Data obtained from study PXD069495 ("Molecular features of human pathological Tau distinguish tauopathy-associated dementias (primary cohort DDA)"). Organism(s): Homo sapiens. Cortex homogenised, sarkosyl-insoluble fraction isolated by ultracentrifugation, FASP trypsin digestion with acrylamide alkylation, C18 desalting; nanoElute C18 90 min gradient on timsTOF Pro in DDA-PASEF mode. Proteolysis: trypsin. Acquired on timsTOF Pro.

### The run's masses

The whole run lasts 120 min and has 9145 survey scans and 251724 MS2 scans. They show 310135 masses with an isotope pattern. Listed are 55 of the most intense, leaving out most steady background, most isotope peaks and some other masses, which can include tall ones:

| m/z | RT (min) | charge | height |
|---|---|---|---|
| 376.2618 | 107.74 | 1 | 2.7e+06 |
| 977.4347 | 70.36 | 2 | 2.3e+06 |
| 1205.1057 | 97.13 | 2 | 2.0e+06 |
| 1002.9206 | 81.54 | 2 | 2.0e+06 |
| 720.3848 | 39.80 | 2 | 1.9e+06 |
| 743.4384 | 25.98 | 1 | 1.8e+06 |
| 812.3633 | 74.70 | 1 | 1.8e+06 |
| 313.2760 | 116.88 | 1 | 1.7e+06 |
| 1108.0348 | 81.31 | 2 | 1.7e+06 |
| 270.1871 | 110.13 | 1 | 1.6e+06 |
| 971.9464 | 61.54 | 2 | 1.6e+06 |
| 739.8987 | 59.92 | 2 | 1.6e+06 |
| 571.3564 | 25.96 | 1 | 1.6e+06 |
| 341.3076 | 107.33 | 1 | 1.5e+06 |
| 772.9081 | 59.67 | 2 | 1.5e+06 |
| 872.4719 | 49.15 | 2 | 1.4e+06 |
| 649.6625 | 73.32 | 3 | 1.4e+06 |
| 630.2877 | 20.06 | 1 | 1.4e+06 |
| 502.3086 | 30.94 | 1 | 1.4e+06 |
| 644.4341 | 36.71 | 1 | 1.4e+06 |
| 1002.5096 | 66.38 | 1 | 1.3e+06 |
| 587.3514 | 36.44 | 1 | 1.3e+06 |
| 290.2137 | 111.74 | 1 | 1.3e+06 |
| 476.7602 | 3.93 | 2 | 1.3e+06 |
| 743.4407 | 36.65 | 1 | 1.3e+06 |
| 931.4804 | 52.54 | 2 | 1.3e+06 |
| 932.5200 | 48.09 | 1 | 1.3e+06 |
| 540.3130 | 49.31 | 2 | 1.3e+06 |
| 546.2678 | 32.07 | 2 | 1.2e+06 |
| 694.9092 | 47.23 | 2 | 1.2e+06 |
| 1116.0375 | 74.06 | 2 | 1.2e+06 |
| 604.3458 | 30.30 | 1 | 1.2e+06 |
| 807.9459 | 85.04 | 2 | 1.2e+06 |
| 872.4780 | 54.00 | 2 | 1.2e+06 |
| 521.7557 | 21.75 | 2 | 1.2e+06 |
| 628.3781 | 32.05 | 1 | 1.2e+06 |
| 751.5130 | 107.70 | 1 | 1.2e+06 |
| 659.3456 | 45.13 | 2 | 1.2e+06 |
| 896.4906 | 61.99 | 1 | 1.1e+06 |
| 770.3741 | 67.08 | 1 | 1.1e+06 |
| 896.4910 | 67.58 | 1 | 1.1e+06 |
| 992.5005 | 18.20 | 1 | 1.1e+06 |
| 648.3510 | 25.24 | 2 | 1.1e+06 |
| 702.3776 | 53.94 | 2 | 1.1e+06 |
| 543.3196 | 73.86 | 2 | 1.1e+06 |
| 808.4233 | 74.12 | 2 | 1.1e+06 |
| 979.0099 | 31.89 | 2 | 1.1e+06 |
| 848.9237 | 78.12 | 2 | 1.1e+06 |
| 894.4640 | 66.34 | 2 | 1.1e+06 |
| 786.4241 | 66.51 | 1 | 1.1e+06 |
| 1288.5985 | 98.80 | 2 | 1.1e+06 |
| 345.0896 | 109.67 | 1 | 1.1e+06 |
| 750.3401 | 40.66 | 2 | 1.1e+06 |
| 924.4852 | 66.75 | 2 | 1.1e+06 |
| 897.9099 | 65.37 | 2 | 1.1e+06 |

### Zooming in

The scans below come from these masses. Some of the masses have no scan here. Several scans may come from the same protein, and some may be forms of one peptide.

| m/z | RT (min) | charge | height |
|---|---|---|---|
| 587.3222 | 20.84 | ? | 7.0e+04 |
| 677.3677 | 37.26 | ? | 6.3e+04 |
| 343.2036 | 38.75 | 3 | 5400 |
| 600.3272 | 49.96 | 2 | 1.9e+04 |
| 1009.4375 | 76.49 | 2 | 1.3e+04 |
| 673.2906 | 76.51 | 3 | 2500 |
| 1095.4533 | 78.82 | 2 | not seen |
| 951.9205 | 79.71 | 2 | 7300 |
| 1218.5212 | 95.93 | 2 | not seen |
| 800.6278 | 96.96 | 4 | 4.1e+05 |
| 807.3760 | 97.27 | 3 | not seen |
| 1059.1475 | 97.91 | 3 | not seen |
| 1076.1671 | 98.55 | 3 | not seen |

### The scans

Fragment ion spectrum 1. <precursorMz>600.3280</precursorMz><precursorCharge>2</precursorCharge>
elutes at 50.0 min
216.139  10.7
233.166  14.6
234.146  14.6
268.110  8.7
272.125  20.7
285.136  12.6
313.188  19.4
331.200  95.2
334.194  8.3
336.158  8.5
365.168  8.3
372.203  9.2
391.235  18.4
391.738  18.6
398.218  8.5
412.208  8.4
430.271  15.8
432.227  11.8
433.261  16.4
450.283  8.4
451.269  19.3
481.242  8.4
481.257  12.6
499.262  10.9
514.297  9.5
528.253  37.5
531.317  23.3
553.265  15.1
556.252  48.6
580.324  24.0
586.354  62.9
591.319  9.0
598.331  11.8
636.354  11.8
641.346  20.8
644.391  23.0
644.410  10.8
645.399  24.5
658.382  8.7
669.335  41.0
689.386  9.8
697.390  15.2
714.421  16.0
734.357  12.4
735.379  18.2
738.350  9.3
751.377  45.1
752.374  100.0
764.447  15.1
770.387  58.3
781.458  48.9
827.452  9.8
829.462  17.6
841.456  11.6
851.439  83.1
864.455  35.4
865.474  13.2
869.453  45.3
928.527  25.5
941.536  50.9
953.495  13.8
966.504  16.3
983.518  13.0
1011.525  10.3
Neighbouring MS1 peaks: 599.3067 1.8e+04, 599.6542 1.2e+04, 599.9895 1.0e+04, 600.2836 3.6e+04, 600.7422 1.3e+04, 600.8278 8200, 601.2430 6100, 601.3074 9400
Candidates:
  GDVFHLTVPSK	near certain
What each peak is: 234.146 -> y(2), 272.125 -> b(3), 285.136 -> internal FH, 313.188 -> y(3)-H2O, 331.200 -> y(3), 391.235 -> y(7) 2+, 391.738 -> y(7) 2+ 13C, 398.218 -> internal FHL, 430.271 -> y(4), 451.269 -> internal HLTV, 514.297 -> y(9) 2+, 531.317 -> y(5), 556.252 -> b(5), 591.319 -> prec-H2O 2+, 641.346 -> a(6), 644.391 -> y(6), 669.335 -> b(6), 752.374 -> b(7)-H2O, 770.387 -> b(7), 781.458 -> y(7), 841.456 -> a(8), 851.439 -> b(8)-H2O, 869.453 -> b(8), 928.527 -> y(8), 966.504 -> b(9)

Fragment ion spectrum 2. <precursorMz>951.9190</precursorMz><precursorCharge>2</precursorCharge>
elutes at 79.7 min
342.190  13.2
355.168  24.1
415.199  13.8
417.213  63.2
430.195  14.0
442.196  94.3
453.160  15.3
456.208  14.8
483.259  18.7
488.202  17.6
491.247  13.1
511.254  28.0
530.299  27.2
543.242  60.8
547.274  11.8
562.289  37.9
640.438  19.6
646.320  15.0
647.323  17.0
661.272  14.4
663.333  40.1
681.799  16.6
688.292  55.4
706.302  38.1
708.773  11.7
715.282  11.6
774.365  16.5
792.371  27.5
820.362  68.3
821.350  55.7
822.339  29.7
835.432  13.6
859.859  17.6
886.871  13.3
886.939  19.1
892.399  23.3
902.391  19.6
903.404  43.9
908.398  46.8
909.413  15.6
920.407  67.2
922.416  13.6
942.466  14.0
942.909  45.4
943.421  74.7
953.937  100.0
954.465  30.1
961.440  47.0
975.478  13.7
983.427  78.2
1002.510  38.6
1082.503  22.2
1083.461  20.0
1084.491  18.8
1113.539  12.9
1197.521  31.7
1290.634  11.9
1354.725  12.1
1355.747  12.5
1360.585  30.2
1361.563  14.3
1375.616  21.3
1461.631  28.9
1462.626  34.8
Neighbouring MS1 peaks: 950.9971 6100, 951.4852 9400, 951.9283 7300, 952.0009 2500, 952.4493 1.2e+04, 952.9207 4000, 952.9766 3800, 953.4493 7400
Candidates:
  SPQETYDVYC(+71.04)YVDHL	near certain
What each peak is: 442.196 -> b(4), 456.208 -> internal PQET, 483.259 -> y(4), 543.242 -> b(5), 646.320 -> y(5), 688.292 -> b(6)-H2O, 706.302 -> b(6), 820.362 -> y(6), 859.859 -> y(13) 2+, 892.399 -> a(8), 902.391 -> b(8)-H2O, 908.398 -> y(14) 2+, 920.407 -> b(8), 942.909 -> prec-H2O 2+, 983.427 -> y(7), 1082.503 -> y(8), 1083.461 -> b(9), 1197.521 -> y(9), 1360.585 -> y(10), 1461.631 -> y(11), 1462.626 -> y(11) 13C

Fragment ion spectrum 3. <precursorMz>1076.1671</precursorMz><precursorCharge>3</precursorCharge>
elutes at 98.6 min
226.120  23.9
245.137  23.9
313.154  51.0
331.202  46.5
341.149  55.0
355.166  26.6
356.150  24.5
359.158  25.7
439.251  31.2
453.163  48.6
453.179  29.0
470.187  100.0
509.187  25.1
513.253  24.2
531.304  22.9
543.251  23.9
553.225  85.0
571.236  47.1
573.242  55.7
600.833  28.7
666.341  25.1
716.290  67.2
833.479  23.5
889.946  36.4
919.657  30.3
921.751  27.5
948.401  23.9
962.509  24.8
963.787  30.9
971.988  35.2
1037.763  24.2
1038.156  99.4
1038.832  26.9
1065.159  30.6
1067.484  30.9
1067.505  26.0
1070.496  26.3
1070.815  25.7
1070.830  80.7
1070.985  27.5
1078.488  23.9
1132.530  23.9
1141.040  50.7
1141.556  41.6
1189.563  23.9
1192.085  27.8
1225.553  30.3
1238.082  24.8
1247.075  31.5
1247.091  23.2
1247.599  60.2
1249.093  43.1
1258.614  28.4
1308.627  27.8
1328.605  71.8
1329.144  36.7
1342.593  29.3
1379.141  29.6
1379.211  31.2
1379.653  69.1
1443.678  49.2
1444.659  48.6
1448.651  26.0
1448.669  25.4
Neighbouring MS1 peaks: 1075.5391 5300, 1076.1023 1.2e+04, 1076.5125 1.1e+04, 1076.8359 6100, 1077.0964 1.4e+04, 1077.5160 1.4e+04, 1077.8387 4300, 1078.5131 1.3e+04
Candidates:
  (+27.99)-SPQETYDVYC(+71.04)YVDHLDGDVFHLTVPSK	toss-up
What each peak is: 313.154 -> a(3), 331.202 -> y(3), 341.149 -> b(3), 359.158 -> internal QET, 453.163 -> b(4)-NH3, 470.187 -> b(4), 509.187 -> internal ETYD, 531.304 -> y(5), 553.225 -> b(5)-H2O, 571.236 -> b(5), 716.290 -> b(6)-H2O, 889.946 -> y(16) 2+, 948.401 -> b(8), 1070.496 -> prec-NH3 3+, 1070.830 -> prec-NH3 3+ 13C, 1189.563 -> y(20) 2+, 1238.082 -> y(21)-H2O 2+, 1247.091 -> y(21) 2+, 1247.599 -> y(21) 2+ 13C, 1328.605 -> y(22) 2+, 1379.141 -> y(23) 2+, 1379.653 -> y(23) 2+ 13C, 1443.678 -> y(24) 2+, 1448.651 -> b(24) 2+

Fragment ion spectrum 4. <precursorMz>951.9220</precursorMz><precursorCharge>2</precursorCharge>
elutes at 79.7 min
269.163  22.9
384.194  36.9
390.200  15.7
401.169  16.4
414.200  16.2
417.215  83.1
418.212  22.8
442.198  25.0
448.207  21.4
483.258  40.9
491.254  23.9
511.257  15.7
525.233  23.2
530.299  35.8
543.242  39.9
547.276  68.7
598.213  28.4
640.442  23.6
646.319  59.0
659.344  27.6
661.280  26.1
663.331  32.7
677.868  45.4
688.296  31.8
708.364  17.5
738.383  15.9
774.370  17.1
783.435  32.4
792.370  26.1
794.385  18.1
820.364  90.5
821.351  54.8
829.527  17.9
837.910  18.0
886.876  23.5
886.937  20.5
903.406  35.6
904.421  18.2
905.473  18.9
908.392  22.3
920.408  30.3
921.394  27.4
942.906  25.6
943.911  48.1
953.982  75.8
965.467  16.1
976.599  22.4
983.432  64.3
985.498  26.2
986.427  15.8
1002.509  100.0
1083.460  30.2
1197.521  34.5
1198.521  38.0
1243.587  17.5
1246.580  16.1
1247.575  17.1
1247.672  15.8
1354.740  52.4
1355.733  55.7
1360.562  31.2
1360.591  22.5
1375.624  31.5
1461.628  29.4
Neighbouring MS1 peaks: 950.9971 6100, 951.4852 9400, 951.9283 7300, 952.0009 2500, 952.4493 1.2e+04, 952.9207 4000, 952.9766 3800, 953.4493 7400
Same precursor as scan 2 and at about the same time. The peaks in common include scan 2's y(4), y(5), y(6), y(7), y(9), y(10), y(11) and y(14) 2+.
Candidates:
  SPQETYDVYC(+71.04)YVDHL	near certain
What each peak is: 269.163 -> y(2), 384.194 -> y(3), 414.200 -> a(4), 442.198 -> b(4), 483.258 -> y(4), 525.233 -> b(5)-H2O, 543.242 -> b(5), 646.319 -> y(5), 688.296 -> b(6)-H2O, 820.364 -> y(6), 908.392 -> y(14) 2+, 920.408 -> b(8), 942.906 -> prec-H2O 2+, 983.432 -> y(7), 1083.460 -> b(9), 1197.521 -> y(9), 1198.521 -> y(9) 13C, 1360.591 -> y(10), 1461.628 -> y(11)

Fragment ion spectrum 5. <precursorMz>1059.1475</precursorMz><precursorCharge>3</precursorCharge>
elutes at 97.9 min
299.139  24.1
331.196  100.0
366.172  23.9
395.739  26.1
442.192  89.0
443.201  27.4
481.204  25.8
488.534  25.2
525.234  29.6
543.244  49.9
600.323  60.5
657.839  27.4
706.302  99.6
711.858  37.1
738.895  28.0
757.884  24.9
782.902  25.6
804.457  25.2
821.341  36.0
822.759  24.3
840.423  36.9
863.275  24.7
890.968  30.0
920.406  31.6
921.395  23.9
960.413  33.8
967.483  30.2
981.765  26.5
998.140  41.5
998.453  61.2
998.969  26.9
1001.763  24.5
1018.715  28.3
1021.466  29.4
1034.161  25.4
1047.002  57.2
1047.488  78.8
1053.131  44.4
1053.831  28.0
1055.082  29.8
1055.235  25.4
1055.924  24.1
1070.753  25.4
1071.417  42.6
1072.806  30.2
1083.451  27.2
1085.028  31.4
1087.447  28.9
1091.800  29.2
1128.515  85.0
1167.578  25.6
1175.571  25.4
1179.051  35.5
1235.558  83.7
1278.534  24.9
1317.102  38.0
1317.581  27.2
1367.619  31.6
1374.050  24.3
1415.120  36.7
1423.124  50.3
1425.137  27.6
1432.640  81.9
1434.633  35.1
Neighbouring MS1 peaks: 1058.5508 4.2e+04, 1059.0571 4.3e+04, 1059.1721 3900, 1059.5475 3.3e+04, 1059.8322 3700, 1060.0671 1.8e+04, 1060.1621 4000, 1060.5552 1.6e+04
Candidates:
  SPQETYDVYC(+47.98)YVDHLDGDVFHLTVPSK	toss-up
What each peak is: 331.196 -> y(3), 442.192 -> b(4), 481.204 -> internal DHLD, 525.234 -> b(5)-H2O, 543.244 -> b(5), 600.323 -> y(11) 2+, 657.839 -> y(12) 2+, 706.302 -> b(6), 782.902 -> y(14) 2+, 821.341 -> b(7), 840.423 -> y(15) 2+, 920.406 -> b(8), 1047.002 -> y(18) 2+, 1053.131 -> prec-H2O 3+, 1083.451 -> b(9), 1128.515 -> y(19) 2+, 1235.558 -> y(21) 2+, 1317.102 -> y(22) 2+, 1367.619 -> y(23) 2+, 1423.124 -> b(24) 2+

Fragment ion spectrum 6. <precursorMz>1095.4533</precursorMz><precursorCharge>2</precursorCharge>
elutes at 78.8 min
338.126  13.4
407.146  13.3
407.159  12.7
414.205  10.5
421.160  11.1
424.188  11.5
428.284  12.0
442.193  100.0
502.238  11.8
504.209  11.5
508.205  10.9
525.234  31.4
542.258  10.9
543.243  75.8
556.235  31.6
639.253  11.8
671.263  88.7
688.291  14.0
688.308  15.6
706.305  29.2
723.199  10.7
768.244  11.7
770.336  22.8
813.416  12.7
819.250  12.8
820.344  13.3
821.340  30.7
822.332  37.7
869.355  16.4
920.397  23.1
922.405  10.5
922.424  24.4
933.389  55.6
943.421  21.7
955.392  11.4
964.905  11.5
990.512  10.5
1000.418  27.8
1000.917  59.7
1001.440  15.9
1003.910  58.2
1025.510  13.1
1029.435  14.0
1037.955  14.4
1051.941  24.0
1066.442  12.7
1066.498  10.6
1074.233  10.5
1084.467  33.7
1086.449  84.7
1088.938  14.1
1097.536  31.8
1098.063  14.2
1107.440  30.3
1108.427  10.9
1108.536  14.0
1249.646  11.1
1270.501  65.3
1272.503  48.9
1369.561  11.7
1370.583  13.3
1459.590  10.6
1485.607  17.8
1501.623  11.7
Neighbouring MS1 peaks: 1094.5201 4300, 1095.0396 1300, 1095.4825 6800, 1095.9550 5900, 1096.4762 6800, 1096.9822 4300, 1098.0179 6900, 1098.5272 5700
Compared with scan 4, the neutral mass is about 287.06 Da heavier. Recurring here: scan 4's b(4), b(5) and b(8). Shifted by that mass: that scan's y(2) to 556.235 (y(5) here), y(3) to 671.263 (y(6) here), y(4) to 770.336 (y(7) here), y(5) to 933.389 (y(8) here), y(6) to 1107.440 (y(9) here).
Candidates:
  SPQETYDVYC(+71.04)YVDHLDGD	near certain
What each peak is: 424.188 -> b(4)-H2O, 442.193 -> b(4), 525.234 -> b(5)-H2O, 543.243 -> b(5), 556.235 -> y(5), 671.263 -> y(6), 688.291 -> b(6)-H2O, 706.305 -> b(6), 770.336 -> y(7), 821.340 -> b(7), 920.397 -> b(8), 933.389 -> y(8), 1000.418 -> b(16) 2+, 1000.917 -> b(16) 2+ 13C, 1051.941 -> y(17) 2+, 1066.442 -> b(9)-NH3, 1086.449 -> prec-H2O 2+, 1107.440 -> y(9), 1270.501 -> y(10), 1369.561 -> y(11), 1501.623 -> b(12)-H2O

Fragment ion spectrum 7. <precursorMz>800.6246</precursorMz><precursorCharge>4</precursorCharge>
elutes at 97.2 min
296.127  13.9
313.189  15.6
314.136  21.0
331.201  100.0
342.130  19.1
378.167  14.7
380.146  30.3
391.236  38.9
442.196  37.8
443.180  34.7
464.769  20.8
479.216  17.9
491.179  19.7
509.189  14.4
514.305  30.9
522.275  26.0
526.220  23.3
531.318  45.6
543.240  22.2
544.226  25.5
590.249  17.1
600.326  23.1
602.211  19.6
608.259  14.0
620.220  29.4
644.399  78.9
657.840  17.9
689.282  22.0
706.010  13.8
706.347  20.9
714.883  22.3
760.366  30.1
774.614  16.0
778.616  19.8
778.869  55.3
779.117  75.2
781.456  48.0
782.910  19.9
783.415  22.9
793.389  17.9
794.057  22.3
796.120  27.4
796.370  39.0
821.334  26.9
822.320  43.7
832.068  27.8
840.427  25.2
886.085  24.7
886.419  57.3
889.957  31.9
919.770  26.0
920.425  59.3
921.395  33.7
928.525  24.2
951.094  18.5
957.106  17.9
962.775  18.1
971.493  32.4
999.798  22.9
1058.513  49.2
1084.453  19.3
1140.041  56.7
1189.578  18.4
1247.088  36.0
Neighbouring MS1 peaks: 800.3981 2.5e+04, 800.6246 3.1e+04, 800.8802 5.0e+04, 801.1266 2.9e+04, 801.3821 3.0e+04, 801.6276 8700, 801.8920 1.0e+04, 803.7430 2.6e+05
Relative to scan 1, the neutral mass is about 1999.83 Da heavier. Recurring here: that scan's y(3), y(5), y(6), y(7), y(7) 2+, y(8) and y(9) 2+.
Candidates:
  SPQ(+0.98)ETYDVYC(+71.04)YVDHLDGDVFHLTVPSK	very likely
What each peak is: 296.127 -> b(3)-H2O, 313.189 -> y(3)-H2O, 314.136 -> b(3), 331.201 -> y(3), 378.167 -> internal YDV, 380.146 -> internal TYD, 391.236 -> y(7) 2+, 443.180 -> b(4), 464.769 -> y(8) 2+, 479.216 -> internal TYDV, 509.189 -> internal ETYD, 514.305 -> y(9) 2+, 522.275 -> y(14) 3+, 526.220 -> b(5)-H2O, 531.318 -> y(5), 544.226 -> b(5), 600.326 -> y(11) 2+, 644.399 -> y(6), 657.840 -> y(12) 2+, 689.282 -> b(6)-H2O, 706.010 -> y(18) 3+, 706.347 -> y(18) 3+ 13C, 760.366 -> y(19) 3+, 778.869 -> y(26) 4+, 779.117 -> y(26) 4+ 13C, 781.456 -> y(7), 782.910 -> y(14) 2+, 783.415 -> y(14) 2+ 13C, 793.389 -> y(20) 3+, 796.120 -> prec-H2O 4+, 796.370 -> prec-NH3 4+, 822.320 -> b(7), 840.427 -> y(15) 2+, 886.085 -> y(22) 3+, 886.419 -> y(22) 3+ 13C, 889.957 -> y(16) 2+, 919.770 -> y(23) 3+, 921.395 -> b(8), 928.525 -> y(8), 957.106 -> b(24) 3+, 962.775 -> y(24) 3+, 971.493 -> y(17) 2+, 1058.513 -> y(18) 2+, 1084.453 -> b(9), 1140.041 -> y(19) 2+, 1189.578 -> y(20) 2+, 1247.088 -> y(21) 2+

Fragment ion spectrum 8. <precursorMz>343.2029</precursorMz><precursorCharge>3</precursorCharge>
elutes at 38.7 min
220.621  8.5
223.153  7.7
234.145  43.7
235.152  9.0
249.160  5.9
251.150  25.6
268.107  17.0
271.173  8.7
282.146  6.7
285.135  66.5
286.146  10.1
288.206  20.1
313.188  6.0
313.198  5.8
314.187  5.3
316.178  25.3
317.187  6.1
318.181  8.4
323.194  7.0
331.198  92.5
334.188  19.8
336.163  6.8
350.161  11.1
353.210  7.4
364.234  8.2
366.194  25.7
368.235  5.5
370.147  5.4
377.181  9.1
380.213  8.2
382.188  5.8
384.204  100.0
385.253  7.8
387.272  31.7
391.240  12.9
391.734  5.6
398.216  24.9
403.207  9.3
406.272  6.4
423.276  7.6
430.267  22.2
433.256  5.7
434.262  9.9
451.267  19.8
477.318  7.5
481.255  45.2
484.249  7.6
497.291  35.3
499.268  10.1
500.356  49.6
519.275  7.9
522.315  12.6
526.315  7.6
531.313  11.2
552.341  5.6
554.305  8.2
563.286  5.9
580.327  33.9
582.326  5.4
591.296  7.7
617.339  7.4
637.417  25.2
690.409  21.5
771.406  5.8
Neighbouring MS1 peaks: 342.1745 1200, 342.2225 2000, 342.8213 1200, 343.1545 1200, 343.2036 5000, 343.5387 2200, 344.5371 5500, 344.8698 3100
Relative to scan 1, this peptide measures about 172.05 Da lighter. The peaks in common include that scan's y(2), y(3), y(4) and y(5). Shifted by that mass: that scan's b(5) to 384.204 (b(3) here), b(6) to 497.291 (b(4) here).
Candidates:
  VFHLTVPSK	near certain
What each peak is: 234.145 -> y(2), 313.188 -> y(3)-H2O, 314.187 -> y(6)-NH3 2+, 331.198 -> y(3), 366.194 -> b(3)-H2O, 384.204 -> b(3), 430.267 -> y(4), 451.267 -> internal HLTV, 497.291 -> b(4), 499.268 -> internal FHLT, 531.313 -> y(5), 580.327 -> b(5)-H2O

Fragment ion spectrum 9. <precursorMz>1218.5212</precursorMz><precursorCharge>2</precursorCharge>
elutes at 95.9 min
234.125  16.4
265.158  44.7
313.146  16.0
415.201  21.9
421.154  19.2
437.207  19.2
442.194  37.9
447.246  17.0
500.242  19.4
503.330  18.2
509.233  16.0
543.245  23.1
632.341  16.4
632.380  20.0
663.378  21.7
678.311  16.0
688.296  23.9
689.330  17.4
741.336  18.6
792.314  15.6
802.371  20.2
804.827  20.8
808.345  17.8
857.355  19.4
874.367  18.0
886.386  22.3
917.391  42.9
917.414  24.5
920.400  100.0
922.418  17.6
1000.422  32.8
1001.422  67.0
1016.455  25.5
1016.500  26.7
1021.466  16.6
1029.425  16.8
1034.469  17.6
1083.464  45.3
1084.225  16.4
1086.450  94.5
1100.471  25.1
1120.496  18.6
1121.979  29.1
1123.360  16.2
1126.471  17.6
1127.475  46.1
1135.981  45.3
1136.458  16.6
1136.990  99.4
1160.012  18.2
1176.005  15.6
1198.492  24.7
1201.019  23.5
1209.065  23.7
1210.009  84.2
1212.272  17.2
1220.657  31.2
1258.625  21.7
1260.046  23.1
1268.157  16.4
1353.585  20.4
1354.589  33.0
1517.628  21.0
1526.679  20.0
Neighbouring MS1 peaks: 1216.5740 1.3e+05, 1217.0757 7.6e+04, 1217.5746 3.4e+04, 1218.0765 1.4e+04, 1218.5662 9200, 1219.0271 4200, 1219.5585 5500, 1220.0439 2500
Compared with scan 6, the neutral mass is about 246.14 Da heavier. Recurring here: scan 6's b(4), b(5), b(8) and b(16) 2+. Shifted by that mass: scan 6's y(5) to 802.371 (y(7) here), y(6) to 917.391 (y(8) here), y(7) to 1016.455 (y(9) here), y(9) to 1353.585 (y(11) here).
Candidates:
  SPQETYDVYC(+71.04)YVDHLDGDVF	near certain
What each peak is: 265.158 -> y(2), 313.146 -> b(3), 437.207 -> y(4), 442.194 -> b(4), 543.245 -> b(5), 688.296 -> b(6)-H2O, 802.371 -> y(7), 808.345 -> y(13) 2+, 917.391 -> y(8), 920.400 -> b(8), 1000.422 -> b(16) 2+, 1016.455 -> y(9), 1083.464 -> b(9), 1086.450 -> b(18) 2+, 1126.471 -> y(18) 2+, 1127.475 -> b(19)-NH3 2+, 1135.981 -> b(19) 2+, 1210.009 -> prec-NH3 2+, 1353.585 -> y(11), 1354.589 -> y(11) 13C

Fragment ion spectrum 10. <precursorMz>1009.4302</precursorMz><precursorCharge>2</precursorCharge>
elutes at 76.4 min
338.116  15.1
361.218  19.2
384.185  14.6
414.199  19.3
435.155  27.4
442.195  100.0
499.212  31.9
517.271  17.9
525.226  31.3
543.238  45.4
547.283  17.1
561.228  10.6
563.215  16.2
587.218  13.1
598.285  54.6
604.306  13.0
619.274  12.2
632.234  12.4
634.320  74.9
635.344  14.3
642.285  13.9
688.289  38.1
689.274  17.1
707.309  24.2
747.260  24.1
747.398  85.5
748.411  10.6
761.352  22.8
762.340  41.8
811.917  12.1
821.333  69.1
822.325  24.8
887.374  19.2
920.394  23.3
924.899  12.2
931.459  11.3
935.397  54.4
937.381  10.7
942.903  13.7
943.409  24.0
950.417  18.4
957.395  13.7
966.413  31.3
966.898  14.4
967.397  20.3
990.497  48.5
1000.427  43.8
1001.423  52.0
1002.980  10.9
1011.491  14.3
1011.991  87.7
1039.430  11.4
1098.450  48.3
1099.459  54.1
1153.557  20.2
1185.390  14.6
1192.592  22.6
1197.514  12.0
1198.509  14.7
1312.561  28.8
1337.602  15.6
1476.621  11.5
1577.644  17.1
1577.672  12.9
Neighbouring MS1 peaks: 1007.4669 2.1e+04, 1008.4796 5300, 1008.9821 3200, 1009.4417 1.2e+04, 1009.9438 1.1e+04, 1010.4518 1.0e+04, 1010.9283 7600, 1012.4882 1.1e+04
Compared with scan 4, the neutral mass is about 115.02 Da heavier. Shared peaks include that scan's b(4), b(5) and b(8). Moved by the same mass: that scan's y(2) to 384.185 (y(3) here), y(3) to 499.212 (y(4) here), y(4) to 598.285 (y(5) here), y(5) to 761.352 (y(6) here), y(6) to 935.397 (y(7) here).
Candidates:
  SPQETYDVYC(+71.04)YVDHLD	near certain
What each peak is: 384.185 -> y(3), 414.199 -> a(4), 442.195 -> b(4), 499.212 -> y(4), 525.226 -> b(5)-H2O, 543.238 -> b(5), 598.285 -> y(5), 688.289 -> b(6)-H2O, 689.274 -> b(6)-NH3, 761.352 -> y(6), 821.333 -> b(7), 920.394 -> b(8), 935.397 -> y(7), 942.903 -> b(15) 2+, 943.409 -> b(15) 2+ 13C, 957.395 -> y(15)-NH3 2+, 1000.427 -> prec-H2O 2+, 1098.450 -> y(8), 1099.459 -> y(8) 13C, 1197.514 -> y(9), 1198.509 -> y(9) 13C, 1312.561 -> y(10)

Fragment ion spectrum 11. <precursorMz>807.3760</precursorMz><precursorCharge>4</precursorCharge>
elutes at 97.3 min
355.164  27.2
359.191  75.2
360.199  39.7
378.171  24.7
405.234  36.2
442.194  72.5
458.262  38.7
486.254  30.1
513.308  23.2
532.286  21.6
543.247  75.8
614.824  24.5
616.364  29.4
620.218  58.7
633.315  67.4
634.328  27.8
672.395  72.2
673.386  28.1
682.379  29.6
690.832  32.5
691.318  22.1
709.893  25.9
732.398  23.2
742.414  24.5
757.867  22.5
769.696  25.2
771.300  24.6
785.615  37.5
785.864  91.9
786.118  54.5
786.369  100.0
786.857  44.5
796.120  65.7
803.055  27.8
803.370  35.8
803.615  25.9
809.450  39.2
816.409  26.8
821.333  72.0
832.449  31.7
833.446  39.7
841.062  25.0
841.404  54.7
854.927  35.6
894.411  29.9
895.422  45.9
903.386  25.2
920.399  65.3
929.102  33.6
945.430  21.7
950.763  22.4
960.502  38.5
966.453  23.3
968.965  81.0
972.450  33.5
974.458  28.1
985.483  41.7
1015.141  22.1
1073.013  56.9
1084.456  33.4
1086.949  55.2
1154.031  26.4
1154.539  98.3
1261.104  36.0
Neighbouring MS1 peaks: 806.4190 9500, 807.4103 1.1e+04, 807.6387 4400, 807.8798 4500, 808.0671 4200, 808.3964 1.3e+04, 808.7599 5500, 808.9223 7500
Candidates:
  SPQETYDVYC(+71.04)YVDHLDGDVFHLTVPS(+27.99)K	long shot
What each peak is: 355.164 -> internal PQE, 359.191 -> y(3), 405.234 -> y(7) 2+, 442.194 -> b(4), 458.262 -> y(4), 543.247 -> b(5), 672.395 -> y(6), 769.696 -> y(19) 3+, 785.615 -> y(26) 4+, 785.864 -> y(26) 4+ 13C, 786.118 -> y(26) 4+ 13C2, 786.369 -> y(26) 4+ 13C3, 809.450 -> y(7), 821.333 -> b(7), 841.062 -> y(21) 3+, 841.404 -> y(21) 3+ 13C, 895.422 -> y(22) 3+, 903.386 -> b(8)-NH3, 920.399 -> b(8), 929.102 -> y(23) 3+, 985.483 -> y(17) 2+, 1154.031 -> y(19) 2+, 1261.104 -> y(21) 2+

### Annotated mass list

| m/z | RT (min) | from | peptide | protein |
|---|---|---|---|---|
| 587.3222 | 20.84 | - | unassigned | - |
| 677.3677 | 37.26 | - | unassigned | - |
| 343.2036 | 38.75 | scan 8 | VFHLTVPSK | VCAN |
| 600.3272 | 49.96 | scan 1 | GDVFHLTVPSK | VCAN |
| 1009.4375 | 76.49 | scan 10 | SPQETYDVYC(+71.04)YVDHLD | VCAN |
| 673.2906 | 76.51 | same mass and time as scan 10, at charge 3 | SPQETYDVYC(+71.04)YVDHLD | VCAN |
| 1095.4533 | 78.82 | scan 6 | SPQETYDVYC(+71.04)YVDHLDGD | VCAN |
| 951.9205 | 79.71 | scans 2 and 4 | SPQETYDVYC(+71.04)YVDHL | VCAN |
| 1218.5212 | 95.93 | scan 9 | SPQETYDVYC(+71.04)YVDHLDGDVF | VCAN |
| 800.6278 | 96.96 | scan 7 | SPQ(+0.98)ETYDVYC(+71.04)YVDHLDGDVFHLTVPSK | VCAN |
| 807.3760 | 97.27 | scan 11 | SPQETYDVYC(+71.04)YVDHLDGDVFHLTVPS(+27.99)K (only a guess) | VCAN, if the peptide is right |
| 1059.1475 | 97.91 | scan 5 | SPQETYDVYC(+47.98)YVDHLDGDVFHLTVPSK (only a guess) | VCAN, if the peptide is right |
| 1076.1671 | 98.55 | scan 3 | (+27.99)-SPQETYDVYC(+71.04)YVDHLDGDVFHLTVPSK (only a guess) | VCAN, if the peptide is right |

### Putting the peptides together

- Scans 1, 2, 4, 6, 7, 8, 9 and 10: 7 peptides of Versican core protein (VCAN, P13611). These scans cover residues 234-260 of its 3396 residues. Scans 3, 5 and 11 may belong here too.